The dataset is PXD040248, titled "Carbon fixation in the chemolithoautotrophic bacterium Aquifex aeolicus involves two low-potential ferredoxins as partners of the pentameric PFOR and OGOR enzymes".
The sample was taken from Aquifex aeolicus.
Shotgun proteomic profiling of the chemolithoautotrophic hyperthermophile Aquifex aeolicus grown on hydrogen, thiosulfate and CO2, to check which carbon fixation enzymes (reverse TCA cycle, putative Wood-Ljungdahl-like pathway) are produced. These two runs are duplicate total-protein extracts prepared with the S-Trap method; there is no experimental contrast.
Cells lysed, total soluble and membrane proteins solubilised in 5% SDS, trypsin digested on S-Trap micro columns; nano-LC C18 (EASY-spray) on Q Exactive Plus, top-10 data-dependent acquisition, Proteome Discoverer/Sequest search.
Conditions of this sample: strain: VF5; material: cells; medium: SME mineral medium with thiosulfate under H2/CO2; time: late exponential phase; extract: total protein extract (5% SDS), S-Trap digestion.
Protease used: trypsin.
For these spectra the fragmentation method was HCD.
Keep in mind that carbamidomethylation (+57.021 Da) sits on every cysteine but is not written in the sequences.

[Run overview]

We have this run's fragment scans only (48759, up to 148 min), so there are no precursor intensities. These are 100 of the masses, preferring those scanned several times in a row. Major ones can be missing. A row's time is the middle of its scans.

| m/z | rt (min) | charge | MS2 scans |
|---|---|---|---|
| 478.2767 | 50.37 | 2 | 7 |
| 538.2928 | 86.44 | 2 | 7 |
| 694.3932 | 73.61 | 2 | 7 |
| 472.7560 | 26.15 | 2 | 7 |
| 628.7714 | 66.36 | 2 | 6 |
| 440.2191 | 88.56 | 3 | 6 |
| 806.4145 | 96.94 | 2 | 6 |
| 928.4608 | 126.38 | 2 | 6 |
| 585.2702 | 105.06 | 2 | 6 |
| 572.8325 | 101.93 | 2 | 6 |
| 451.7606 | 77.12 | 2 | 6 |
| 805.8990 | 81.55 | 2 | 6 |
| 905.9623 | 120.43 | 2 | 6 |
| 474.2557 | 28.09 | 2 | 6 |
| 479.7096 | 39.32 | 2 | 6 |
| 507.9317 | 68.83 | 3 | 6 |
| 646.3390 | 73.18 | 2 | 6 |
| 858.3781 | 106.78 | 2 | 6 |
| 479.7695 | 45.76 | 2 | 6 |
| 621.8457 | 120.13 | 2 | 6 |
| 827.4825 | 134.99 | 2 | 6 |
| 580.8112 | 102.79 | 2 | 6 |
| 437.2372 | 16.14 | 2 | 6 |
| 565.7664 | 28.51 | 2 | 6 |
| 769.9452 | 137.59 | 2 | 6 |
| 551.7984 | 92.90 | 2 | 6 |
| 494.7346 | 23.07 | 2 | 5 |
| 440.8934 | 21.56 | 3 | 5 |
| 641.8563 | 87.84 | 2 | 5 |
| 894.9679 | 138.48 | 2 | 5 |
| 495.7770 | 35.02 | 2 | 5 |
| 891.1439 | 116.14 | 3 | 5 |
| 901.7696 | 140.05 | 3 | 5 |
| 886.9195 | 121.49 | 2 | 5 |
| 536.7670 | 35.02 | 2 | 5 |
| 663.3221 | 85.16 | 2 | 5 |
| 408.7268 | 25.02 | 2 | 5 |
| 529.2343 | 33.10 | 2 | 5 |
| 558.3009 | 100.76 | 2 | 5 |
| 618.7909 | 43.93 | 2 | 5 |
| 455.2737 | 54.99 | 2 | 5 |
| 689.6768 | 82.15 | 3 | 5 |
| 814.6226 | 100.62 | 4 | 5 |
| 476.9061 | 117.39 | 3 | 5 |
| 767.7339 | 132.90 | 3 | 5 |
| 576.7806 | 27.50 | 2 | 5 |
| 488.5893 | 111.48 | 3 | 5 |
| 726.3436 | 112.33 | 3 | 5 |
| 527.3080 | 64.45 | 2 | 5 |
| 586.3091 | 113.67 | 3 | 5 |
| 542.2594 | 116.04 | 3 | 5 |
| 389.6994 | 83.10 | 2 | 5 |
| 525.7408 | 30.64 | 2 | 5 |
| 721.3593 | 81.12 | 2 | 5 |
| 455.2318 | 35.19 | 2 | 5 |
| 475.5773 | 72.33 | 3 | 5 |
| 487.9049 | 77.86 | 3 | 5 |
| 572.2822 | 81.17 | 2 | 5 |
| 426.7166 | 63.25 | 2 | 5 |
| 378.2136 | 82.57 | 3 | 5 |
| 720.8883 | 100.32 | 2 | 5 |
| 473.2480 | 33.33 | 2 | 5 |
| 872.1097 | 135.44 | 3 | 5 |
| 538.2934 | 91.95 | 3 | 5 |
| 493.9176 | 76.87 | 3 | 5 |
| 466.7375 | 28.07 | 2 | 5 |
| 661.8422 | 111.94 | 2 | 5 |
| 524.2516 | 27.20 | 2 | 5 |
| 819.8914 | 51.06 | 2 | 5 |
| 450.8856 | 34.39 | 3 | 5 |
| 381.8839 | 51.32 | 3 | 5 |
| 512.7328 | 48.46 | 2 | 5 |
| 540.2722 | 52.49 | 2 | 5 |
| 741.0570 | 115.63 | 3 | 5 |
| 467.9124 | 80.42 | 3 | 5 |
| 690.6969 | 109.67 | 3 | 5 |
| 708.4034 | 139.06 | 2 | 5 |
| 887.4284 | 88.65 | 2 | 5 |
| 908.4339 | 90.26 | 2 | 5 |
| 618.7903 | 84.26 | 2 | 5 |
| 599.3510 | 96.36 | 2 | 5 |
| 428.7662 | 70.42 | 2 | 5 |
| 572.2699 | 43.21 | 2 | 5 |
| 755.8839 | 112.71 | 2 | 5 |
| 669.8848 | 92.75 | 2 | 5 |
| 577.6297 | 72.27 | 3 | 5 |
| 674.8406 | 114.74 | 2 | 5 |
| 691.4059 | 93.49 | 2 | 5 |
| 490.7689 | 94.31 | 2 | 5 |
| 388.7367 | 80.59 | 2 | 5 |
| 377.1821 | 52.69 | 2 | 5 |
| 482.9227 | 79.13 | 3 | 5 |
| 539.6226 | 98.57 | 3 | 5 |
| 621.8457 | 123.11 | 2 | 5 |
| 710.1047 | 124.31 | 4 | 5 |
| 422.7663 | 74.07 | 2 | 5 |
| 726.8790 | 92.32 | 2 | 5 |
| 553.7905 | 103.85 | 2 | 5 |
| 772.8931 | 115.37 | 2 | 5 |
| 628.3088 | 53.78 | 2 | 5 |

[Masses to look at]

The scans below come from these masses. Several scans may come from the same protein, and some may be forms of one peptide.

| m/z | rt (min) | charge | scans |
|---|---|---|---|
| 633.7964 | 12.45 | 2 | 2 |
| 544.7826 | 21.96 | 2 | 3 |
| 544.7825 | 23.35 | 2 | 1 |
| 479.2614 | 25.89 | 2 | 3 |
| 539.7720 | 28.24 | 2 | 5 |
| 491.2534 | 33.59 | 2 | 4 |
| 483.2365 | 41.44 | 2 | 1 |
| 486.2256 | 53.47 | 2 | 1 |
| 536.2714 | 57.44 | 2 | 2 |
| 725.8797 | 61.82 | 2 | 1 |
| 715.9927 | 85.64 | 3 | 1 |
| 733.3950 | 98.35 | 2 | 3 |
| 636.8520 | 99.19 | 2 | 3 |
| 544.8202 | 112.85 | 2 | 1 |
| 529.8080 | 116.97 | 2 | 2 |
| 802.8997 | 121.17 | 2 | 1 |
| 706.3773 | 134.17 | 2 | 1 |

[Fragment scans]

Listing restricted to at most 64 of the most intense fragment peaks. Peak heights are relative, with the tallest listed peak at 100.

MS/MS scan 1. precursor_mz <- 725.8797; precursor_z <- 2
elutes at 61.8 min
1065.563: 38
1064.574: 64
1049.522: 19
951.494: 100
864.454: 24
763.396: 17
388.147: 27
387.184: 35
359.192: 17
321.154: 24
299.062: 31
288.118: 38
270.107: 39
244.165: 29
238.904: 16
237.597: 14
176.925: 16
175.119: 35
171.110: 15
Proposed sequence: ASEVISTTDRFPK
Probability correct: 0.99
From: Arginine biosynthesis bifunctional protein ArgJ (argJ, O67100)
Identified fragments: 951.49 is y8; 1064.57 is y9; 270.11 is b3-H2O; 288.12 is b3; 387.18 is b4; 244.17 is y2; 864.45 is y7; 359.19 is a4; 763.40 is y6

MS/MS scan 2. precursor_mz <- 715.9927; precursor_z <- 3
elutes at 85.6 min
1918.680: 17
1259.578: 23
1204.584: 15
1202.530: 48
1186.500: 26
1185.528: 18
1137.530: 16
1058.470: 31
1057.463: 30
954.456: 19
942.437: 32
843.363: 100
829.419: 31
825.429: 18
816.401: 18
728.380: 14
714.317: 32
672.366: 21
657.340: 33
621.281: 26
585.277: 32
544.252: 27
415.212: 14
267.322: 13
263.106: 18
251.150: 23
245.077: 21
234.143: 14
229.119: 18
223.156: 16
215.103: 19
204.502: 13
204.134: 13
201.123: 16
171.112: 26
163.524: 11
Proposed sequence: no confident match

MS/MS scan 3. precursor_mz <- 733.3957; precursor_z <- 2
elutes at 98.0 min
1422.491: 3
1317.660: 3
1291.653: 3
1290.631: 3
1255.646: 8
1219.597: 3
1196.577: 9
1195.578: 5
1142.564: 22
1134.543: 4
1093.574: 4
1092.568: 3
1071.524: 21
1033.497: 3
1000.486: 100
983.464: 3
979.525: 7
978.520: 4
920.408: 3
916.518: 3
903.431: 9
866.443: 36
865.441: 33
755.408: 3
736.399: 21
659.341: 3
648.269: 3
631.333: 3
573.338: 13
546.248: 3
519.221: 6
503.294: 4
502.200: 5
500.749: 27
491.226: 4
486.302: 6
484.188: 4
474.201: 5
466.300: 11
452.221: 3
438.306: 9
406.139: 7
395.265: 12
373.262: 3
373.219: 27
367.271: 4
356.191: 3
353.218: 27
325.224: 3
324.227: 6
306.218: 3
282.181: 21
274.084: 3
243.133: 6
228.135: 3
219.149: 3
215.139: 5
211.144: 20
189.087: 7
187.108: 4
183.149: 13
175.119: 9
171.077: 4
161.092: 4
Proposed sequence: LPIAAPPMNEVSAR
Probability correct: 0.90
From: Uncharacterized protein aq_1854 (aq_1854, O67706)
Identified fragments: 1000.49 is y9; 353.22 is internal-PIAA; 500.75 is y9²⁺; 1142.56 is y11; 1071.52 is y10; 282.18 is internal-PIA; 211.14 is b2; 183.15 is a2; 395.27 is b4; 466.30 is b5; 903.43 is y8; 438.31 is a5; 175.12 is y1; 1255.65 is y12; 324.23 is b3; 474.20 is internal-MNEV; 367.27 is a4; 187.11 is internal-VS; 983.46 is y9-NH3; 452.22 is y8²⁺; 306.22 is b3-H2O; 1291.65 is b13

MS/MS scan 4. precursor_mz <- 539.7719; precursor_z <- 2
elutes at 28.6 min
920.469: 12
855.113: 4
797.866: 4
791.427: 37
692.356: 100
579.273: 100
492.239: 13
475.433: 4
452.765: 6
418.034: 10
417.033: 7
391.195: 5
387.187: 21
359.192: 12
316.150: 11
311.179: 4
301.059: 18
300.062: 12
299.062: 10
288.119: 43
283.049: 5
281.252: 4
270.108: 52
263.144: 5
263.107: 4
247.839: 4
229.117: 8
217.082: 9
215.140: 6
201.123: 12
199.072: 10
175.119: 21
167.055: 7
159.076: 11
Compared with scan 1, the neutral mass is about 372.22 Da lighter. Shared peaks include scan 1's b3 and b4. Shifted by that mass: scan 1's y7 to 492.24 (y4 here), y8 to 579.27 (y5 here), y9 to 692.36 (y6 here).
Proposed sequence: ASEVISTTDR
Probability correct: 0.99
From: Arginine biosynthesis bifunctional protein ArgJ (argJ, O67100)
Identified fragments: 692.36 is y6; 579.27 is y5; 270.11 is b3-H2O; 288.12 is b3; 791.43 is y7; 175.12 is y1; 387.19 is b4; 492.24 is y4; 920.47 is y8; 359.19 is a4; 201.12 is internal-IS; 159.08 is b2; 316.15 is internal-SEV; 199.07 is internal-SE-H2O; 217.08 is internal-SE; 229.12 is internal-EV; 391.20 is y3

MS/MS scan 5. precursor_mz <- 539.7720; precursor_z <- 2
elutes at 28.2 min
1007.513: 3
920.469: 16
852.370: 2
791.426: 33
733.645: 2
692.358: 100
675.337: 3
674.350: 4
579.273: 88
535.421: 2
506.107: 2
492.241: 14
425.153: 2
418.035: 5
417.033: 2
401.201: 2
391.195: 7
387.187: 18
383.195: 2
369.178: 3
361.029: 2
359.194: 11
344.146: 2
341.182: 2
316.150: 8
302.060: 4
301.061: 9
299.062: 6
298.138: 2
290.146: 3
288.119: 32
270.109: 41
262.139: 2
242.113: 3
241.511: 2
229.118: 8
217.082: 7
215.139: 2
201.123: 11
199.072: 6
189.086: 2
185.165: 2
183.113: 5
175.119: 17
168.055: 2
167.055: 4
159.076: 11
The same precursor as scan 4 and at about the same time. The peaks in common include scan 4's b4, y1, y3, y4, y5, y6, y7 and y8.
Proposed sequence: ASEVISTTDR
Probability correct: 0.99
From: Arginine biosynthesis bifunctional protein ArgJ (argJ, O67100)
Identified fragments: 692.36 is y6; 579.27 is y5; 270.11 is b3-H2O; 791.43 is y7; 288.12 is b3; 387.19 is b4; 175.12 is y1; 920.47 is y8; 492.24 is y4; 159.08 is b2; 201.12 is internal-IS; 359.19 is a4; 316.15 is internal-SEV; 229.12 is internal-EV; 217.08 is internal-SE; 391.20 is y3; 199.07 is internal-SE-H2O; 183.11 is internal-IS-H2O; 674.35 is y6-H2O; 369.18 is b4-H2O; 675.34 is y6-NH3; 290.15 is y2; 298.14 is internal-SEV-H2O; 189.09 is internal-ST

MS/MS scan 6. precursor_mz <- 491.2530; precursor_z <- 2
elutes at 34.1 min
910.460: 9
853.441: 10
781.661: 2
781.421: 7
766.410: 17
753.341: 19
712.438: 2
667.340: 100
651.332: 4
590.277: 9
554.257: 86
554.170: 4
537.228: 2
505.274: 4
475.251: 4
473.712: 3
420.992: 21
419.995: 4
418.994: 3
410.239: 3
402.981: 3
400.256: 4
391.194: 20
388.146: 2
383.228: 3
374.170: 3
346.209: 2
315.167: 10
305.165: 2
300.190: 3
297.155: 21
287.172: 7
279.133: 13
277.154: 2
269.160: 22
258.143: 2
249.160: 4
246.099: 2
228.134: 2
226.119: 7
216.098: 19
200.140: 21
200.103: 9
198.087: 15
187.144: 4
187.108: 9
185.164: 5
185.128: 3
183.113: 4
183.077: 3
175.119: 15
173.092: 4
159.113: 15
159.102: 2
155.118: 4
Proposed sequence: AGSVIYSER
Probability correct: 0.99
From: Arginine biosynthesis bifunctional protein ArgJ (argJ, O67100)
Identified fragments: 667.34 is y5; 554.26 is y4; 297.16 is b4-H2O; 391.19 is y3; 216.10 is b3; 766.41 is y6; 198.09 is b3-H2O; 175.12 is y1; 159.11 is internal-SV-CO; 853.44 is y7; 315.17 is b4; 910.46 is y8; 187.11 is internal-SV; 287.17 is a4; 249.16 is internal-IY-CO; 300.19 is internal-SVI; 374.17 is y3-NH3; 410.24 is b5-H2O; 537.23 is y4-NH3; 277.15 is internal-IY

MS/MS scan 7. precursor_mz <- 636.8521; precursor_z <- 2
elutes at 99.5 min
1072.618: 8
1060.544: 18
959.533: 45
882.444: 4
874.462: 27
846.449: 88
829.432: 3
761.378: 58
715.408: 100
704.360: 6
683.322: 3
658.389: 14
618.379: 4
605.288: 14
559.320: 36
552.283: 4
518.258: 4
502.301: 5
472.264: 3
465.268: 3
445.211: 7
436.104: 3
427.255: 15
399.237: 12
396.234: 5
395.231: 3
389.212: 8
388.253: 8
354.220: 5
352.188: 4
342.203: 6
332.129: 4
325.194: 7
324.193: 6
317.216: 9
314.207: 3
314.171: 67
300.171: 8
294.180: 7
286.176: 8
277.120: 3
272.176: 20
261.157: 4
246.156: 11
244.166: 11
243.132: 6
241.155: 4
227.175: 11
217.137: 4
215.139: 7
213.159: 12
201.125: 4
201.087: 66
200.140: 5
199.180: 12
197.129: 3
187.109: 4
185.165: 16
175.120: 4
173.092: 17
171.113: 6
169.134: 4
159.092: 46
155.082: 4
Proposed sequence: AEILMGVGNAGLK
Probability correct: 0.99
From: Arginine biosynthesis bifunctional protein ArgJ (argJ, O67100)
Identified fragments: 715.41 is y8; 846.45 is y9; 314.17 is b3; 201.09 is b2; 959.53 is y10; 559.32 is y6; 173.09 is a2; 427.26 is b4; 658.39 is y7; 199.18 is internal-IL-CO; 227.18 is internal-IL; 317.22 is y3; 388.25 is y4; 1072.62 is y11; 286.18 is a3; 215.14 is internal-EI-CO; 243.13 is internal-EI; 171.11 is internal-GL; 502.30 is y5
Another precursor seems to contribute: VLWIGVSEGANK (2+, m/z 636.85): 213.16 is b2; 261.16 is y2; 389.21 is y4; 399.24 is b3; 518.26 is y5; 605.29 is y6; 704.36 is y7; 761.38 is y8; 874.46 is y9; 1060.54 is y10

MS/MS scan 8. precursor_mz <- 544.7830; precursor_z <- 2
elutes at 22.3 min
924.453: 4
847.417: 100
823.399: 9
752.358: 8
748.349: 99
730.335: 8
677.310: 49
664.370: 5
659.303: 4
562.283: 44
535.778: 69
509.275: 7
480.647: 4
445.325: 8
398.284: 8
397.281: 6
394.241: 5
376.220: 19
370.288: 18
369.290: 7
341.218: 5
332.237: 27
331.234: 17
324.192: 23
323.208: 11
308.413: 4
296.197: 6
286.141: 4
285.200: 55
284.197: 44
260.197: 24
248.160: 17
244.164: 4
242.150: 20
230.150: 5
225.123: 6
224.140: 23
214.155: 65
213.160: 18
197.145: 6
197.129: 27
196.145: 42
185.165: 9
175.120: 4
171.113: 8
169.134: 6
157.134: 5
Proposed sequence: QIVADGEGATK
Probability correct: 0.99
From: Arginine biosynthesis bifunctional protein ArgJ (argJ, O67100)
Identified fragments: 847.42 is y9; 748.35 is y8; 535.78 is precursor-H2O²⁺; 214.16 is a2; 677.31 is y7; 284.20 is internal-IVA; 562.28 is y6; 224.14 is b2-H2O; 324.19 is b3-NH3; 242.15 is b2; 376.22 is y4; 213.16 is internal-IV; 248.16 is y2; 323.21 is b3-H2O; 185.17 is internal-IV-CO; 823.40 is b9-H2O; 752.36 is b8-H2O; 171.11 is internal-VA; 730.34 is y8-H2O; 509.28 is b5-H2O; 225.12 is b2-NH3; 341.22 is b3; 394.24 is b4-H2O; 230.15 is y2-H2O; 659.30 is y7-H2O; 286.14 is internal-VAD

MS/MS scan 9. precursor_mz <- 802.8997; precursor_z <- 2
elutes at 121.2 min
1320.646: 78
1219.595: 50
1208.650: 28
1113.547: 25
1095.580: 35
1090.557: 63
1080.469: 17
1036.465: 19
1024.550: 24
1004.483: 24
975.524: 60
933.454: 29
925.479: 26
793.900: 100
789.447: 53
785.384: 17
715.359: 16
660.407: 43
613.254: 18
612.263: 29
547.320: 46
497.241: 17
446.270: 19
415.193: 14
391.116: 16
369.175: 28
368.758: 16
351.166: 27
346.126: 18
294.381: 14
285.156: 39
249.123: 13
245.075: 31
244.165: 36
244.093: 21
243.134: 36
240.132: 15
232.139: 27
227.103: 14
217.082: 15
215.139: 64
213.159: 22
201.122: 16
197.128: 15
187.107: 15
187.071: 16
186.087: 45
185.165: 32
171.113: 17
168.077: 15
Proposed sequence: no confident match

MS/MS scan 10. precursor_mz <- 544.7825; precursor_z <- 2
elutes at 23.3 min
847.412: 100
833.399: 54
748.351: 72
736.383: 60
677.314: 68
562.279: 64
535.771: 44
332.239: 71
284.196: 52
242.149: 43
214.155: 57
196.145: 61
Same precursor as scan 8. Shared peaks include that scan's b2, y6, y7, y8 and y9.
Proposed sequence: QIVADGEGATK
Probability correct: 0.90
From: Arginine biosynthesis bifunctional protein ArgJ (argJ, O67100)
Identified fragments: 847.41 is y9; 748.35 is y8; 677.31 is y7; 562.28 is y6; 214.16 is a2; 284.20 is internal-IVA; 535.77 is precursor-H2O²⁺; 242.15 is b2

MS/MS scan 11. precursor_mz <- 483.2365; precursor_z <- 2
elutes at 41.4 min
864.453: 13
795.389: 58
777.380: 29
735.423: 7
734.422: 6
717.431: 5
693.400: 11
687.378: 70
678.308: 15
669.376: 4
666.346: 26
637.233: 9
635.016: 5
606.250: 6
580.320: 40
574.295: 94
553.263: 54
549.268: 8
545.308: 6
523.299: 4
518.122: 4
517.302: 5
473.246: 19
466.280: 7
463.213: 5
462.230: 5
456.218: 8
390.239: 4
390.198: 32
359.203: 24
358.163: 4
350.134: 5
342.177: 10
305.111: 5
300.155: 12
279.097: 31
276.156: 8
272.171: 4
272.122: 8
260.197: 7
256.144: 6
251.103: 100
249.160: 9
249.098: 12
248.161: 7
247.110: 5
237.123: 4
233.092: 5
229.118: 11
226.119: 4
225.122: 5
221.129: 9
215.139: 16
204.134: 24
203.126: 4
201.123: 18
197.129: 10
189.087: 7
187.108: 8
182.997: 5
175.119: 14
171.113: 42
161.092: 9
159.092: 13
Proposed sequence: DYITNPSR
Probability correct: 0.99
From: Uncharacterized protein aq_1854 (aq_1854, O67706)
Identified fragments: 251.10 is a2; 574.30 is y5; 687.38 is y6; 279.10 is b2; 359.20 is y3; 473.25 is y4; 175.12 is y1; 342.18 is y3-NH3; 456.22 is y4-NH3
Another precursor seems to contribute: AVEIYGEGK (2+, m/z 483.25): 171.11 is b2; 204.13 is y2; 300.16 is b3; 390.20 is y4; 553.26 is y5; 666.35 is y6; 795.39 is y7

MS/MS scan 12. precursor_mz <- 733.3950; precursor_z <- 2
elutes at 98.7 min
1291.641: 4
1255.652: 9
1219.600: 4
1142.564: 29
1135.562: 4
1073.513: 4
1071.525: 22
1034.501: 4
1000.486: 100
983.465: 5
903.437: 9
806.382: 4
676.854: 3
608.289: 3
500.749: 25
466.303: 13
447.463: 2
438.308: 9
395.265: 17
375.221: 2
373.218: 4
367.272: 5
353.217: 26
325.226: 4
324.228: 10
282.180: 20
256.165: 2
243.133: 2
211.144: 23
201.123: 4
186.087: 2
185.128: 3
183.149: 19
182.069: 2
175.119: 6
The same precursor as scan 3. The peaks in common include that scan's b5, y1, y8, y9, y9²⁺, y10, y11 and y12.
Proposed sequence: LPIAAPPMNEVSAR
Probability correct: 0.99
From: Uncharacterized protein aq_1854 (aq_1854, O67706)
Identified fragments: 1000.49 is y9; 1142.56 is y11; 353.22 is internal-PIAA; 500.75 is y9²⁺; 211.14 is b2; 1071.53 is y10; 282.18 is internal-PIA; 183.15 is a2; 395.27 is b4; 466.30 is b5; 324.23 is b3; 903.44 is y8; 1255.65 is y12; 438.31 is a5; 175.12 is y1; 367.27 is a4; 983.47 is y9-NH3; 806.38 is y7; 676.85 is y13²⁺; 185.13 is internal-IA; 256.17 is internal-IAA

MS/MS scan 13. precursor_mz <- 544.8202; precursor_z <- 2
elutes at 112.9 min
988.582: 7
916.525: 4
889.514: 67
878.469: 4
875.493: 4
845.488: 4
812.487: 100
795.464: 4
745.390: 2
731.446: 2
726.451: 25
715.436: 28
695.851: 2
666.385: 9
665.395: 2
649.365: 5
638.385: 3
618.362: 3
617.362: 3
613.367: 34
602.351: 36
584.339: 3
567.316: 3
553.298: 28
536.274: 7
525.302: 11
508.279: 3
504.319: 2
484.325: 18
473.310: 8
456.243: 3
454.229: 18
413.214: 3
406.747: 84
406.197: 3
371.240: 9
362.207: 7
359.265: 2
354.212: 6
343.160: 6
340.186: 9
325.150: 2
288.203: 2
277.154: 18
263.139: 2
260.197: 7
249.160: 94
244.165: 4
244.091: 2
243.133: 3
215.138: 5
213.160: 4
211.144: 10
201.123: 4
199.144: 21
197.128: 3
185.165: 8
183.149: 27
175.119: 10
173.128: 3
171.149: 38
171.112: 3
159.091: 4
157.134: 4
Proposed sequence: YLPIENVLK
Probability correct: 0.99
From: Arginine biosynthesis bifunctional protein ArgJ (argJ, O67100)
Identified fragments: 812.49 is y7; 249.16 is a2; 406.75 is y7²⁺; 602.35 is y5; 553.30 is internal-PIENV; 715.44 is y6; 183.15 is internal-LP-CO; 454.23 is internal-PIEN; 277.15 is b2; 211.14 is internal-LP; 666.39 is internal-PIENVL; 340.19 is internal-PIE; 185.17 is internal-VL-CO; 473.31 is y4; 260.20 is y2; 343.16 is internal-ENV; 215.14 is internal-IE-CO; 213.16 is internal-VL; 795.46 is y7-NH3; 456.24 is internal-IENV; 243.13 is internal-IE; 584.34 is y5-H2O; 359.27 is y3; 325.15 is internal-ENV-H2O; 244.09 is internal-EN
Another precursor seems to contribute: VVYLELPVR (2+, m/z 544.33): 175.12 is y1; 199.14 is b2; 362.21 is b3; 371.24 is y3; 484.33 is y4; 613.37 is y5; 726.45 is y6; 889.51 is y7; 988.58 is y8

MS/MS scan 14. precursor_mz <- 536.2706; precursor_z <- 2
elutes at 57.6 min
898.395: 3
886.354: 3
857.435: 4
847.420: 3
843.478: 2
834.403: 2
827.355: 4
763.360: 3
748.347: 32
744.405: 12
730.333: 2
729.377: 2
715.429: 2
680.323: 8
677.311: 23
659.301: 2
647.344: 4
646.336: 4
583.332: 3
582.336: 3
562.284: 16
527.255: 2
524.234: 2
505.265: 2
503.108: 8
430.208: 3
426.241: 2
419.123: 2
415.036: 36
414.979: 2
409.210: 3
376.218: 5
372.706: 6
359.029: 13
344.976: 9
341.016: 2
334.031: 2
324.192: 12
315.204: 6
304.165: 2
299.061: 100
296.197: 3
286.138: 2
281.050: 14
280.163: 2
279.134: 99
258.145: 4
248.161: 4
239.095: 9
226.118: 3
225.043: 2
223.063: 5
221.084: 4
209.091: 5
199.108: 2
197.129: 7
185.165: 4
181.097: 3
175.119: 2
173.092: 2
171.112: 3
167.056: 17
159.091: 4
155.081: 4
Compared with scan 10, this peptide measures about 17.02 Da lighter. The peaks in common include that scan's y6, y7, y8 and y9.
Proposed sequence: [Gln->pyro-Glu]-QIVADGEGATK
Probability correct: 0.99
From: Arginine biosynthesis bifunctional protein ArgJ (argJ, O67100)
Identified fragments: 748.35 is y8; 677.31 is y7; 562.28 is y6; 324.19 is b3; 197.13 is a2; 376.22 is y4; 248.16 is y2; 847.42 is y9; 296.20 is a3; 730.33 is y8-H2O; 505.27 is y5; 659.30 is y7-H2O; 286.14 is internal-VAD

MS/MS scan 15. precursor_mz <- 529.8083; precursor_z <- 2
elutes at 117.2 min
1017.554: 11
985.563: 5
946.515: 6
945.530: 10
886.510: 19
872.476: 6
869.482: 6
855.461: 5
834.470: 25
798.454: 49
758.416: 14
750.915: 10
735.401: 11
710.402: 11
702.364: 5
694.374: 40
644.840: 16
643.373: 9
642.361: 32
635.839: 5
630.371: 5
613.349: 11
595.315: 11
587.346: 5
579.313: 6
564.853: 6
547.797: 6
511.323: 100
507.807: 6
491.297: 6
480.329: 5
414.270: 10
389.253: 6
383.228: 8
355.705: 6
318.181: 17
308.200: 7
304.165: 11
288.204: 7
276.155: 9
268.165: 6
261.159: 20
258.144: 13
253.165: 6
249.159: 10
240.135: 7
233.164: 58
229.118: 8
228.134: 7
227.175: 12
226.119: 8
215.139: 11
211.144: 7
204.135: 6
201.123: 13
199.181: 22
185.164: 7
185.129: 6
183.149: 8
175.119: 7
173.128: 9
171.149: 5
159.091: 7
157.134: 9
Proposed sequence: LFGVMPPIGK
Probability correct: 0.99
From: Uncharacterized protein aq_1854 (aq_1854, O67706)
Identified fragments: 511.32 is y5; 233.16 is a2; 798.45 is y8; 642.36 is y6; 261.16 is b2; 318.18 is b3; 304.17 is internal-FGV; 945.53 is y9; 414.27 is y4; 268.17 is internal-PIG; 204.14 is y2

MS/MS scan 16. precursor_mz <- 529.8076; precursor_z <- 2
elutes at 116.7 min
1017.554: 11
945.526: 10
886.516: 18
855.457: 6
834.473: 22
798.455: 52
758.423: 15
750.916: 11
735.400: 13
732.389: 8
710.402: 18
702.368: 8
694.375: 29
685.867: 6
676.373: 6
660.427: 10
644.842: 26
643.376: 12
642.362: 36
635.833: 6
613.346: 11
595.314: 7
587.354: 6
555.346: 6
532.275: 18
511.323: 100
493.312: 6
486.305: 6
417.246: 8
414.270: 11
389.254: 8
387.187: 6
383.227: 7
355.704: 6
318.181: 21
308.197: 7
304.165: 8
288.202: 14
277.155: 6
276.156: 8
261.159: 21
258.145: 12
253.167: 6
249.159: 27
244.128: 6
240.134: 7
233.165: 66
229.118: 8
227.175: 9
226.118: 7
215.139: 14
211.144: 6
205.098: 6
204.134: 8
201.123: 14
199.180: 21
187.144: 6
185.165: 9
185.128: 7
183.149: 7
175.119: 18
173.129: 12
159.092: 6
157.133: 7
The same precursor as scan 15 and at about the same time. Recurring here: that scan's b2, b3, y2, y4, y5, y6, y8 and y9.
Proposed sequence: LFGVMPPIGK
Probability correct: 0.99
From: Uncharacterized protein aq_1854 (aq_1854, O67706)
Identified fragments: 511.32 is y5; 233.17 is a2; 798.46 is y8; 642.36 is y6; 261.16 is b2; 318.18 is b3; 414.27 is y4; 945.53 is y9; 304.17 is internal-FGV; 204.13 is y2; 417.25 is b4; 389.25 is a4; 308.20 is internal-PPI

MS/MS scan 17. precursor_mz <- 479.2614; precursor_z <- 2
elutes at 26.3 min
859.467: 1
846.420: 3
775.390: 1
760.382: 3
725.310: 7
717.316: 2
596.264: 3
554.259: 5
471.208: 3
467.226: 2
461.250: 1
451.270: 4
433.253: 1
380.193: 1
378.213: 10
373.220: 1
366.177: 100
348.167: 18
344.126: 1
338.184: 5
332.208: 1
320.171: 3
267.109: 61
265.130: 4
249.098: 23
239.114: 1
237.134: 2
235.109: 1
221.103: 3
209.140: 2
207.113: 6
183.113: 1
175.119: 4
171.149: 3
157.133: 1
Proposed sequence: no reliable match

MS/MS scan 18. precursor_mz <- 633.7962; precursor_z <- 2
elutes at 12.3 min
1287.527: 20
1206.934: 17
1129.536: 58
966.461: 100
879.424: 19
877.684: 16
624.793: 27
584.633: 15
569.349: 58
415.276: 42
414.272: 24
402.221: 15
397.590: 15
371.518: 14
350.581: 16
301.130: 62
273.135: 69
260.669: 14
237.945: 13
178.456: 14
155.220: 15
Proposed sequence: unassigned

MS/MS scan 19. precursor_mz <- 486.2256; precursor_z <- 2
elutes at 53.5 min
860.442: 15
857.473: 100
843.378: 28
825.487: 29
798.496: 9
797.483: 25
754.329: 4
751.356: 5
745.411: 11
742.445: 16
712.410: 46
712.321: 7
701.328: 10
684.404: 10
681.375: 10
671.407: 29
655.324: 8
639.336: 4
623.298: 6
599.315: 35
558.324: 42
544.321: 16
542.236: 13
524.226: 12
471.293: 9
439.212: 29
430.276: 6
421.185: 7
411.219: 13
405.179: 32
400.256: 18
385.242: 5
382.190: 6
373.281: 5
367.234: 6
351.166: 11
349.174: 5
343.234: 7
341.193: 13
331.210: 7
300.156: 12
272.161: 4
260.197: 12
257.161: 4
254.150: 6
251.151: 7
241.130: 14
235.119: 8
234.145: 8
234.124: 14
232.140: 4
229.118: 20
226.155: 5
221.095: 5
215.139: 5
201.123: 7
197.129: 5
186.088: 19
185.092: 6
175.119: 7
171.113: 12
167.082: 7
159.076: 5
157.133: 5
Proposed sequence: GAGMIHPSMA
Probability correct: 0.90
From: Arginine biosynthesis bifunctional protein ArgJ (argJ, O67100)
Identified fragments: 405.18 is y4; 843.38 is y8; 186.09 is b3; 542.24 is y5; 524.23 is y5-H2O; 655.32 is y6; 221.10 is y2; 751.36 is b8

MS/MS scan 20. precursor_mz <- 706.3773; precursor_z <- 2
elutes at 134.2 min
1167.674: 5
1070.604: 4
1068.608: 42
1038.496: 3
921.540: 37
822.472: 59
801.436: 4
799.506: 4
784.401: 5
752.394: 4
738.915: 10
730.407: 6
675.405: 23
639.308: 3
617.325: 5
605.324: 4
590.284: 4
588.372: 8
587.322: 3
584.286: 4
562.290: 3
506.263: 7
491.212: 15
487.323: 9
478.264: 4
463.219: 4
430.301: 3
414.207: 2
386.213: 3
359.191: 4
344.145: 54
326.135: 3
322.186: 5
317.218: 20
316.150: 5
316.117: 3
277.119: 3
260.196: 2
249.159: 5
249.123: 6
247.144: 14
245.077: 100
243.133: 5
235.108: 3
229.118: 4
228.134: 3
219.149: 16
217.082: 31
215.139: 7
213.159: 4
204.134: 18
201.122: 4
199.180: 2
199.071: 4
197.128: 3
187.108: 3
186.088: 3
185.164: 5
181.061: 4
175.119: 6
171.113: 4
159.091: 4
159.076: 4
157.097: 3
Proposed sequence: DEVFVFSTGIIGK
Probability correct: 0.99
From: Arginine biosynthesis bifunctional protein ArgJ (argJ, O67100)
Identified fragments: 245.08 is b2; 822.47 is y8; 344.15 is b3; 1068.61 is y10; 921.54 is y9; 217.08 is a2; 675.41 is y7; 317.22 is y3; 204.13 is y2; 219.15 is internal-VF-CO; 491.21 is b4; 247.14 is internal-VF; 487.32 is y5; 588.37 is y6; 1167.67 is y11; 316.15 is a3; 463.22 is a4; 201.12 is internal-EV-CO; 159.08 is internal-TG; 229.12 is internal-EV; 590.28 is b5; 359.19 is internal-STGI; 171.11 is internal-GI; 430.30 is y4; 326.14 is b3-H2O; 187.11 is y2-NH3; 235.11 is internal-FS; 562.29 is a5

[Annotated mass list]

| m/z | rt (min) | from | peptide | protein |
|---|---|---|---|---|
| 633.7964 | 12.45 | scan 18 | unknown | - |
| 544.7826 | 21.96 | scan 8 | QIVADGEGATK | argJ |
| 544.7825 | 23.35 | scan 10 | QIVADGEGATK | argJ |
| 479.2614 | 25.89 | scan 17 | unknown | - |
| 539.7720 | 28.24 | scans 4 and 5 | ASEVISTTDR | argJ |
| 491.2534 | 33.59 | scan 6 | AGSVIYSER | argJ |
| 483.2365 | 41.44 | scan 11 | DYITNPSR | aq_1854 |
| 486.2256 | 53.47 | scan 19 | GAGMIHPSMA | argJ |
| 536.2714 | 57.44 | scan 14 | [Gln->pyro-Glu]-QIVADGEGATK | argJ |
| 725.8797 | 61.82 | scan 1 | ASEVISTTDRFPK | argJ |
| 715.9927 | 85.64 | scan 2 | unknown | - |
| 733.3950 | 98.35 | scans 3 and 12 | LPIAAPPMNEVSAR | aq_1854 |
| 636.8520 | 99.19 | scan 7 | AEILMGVGNAGLK | argJ |
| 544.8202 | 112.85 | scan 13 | YLPIENVLK | argJ |
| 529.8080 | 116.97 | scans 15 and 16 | LFGVMPPIGK | aq_1854 |
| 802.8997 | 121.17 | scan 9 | unknown | - |
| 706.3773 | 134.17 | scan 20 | DEVFVFSTGIIGK | argJ |

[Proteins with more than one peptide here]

- Scans 1, 4, 5, 6, 7, 8, 10, 13, 14, 19 and 20: 8 peptides of Arginine biosynthesis bifunctional protein ArgJ (argJ, O67100). These scans cover residues 2-14, 43-51, 97-118, 135-147, 164-173 and 246-256 of its 379 residues.
- Scans 3, 11, 12, 15 and 16: 3 peptides of Uncharacterized protein aq_1854 (aq_1854, O67706). These scans cover residues 59-72, 89-96 and 108-117 of its 152 residues.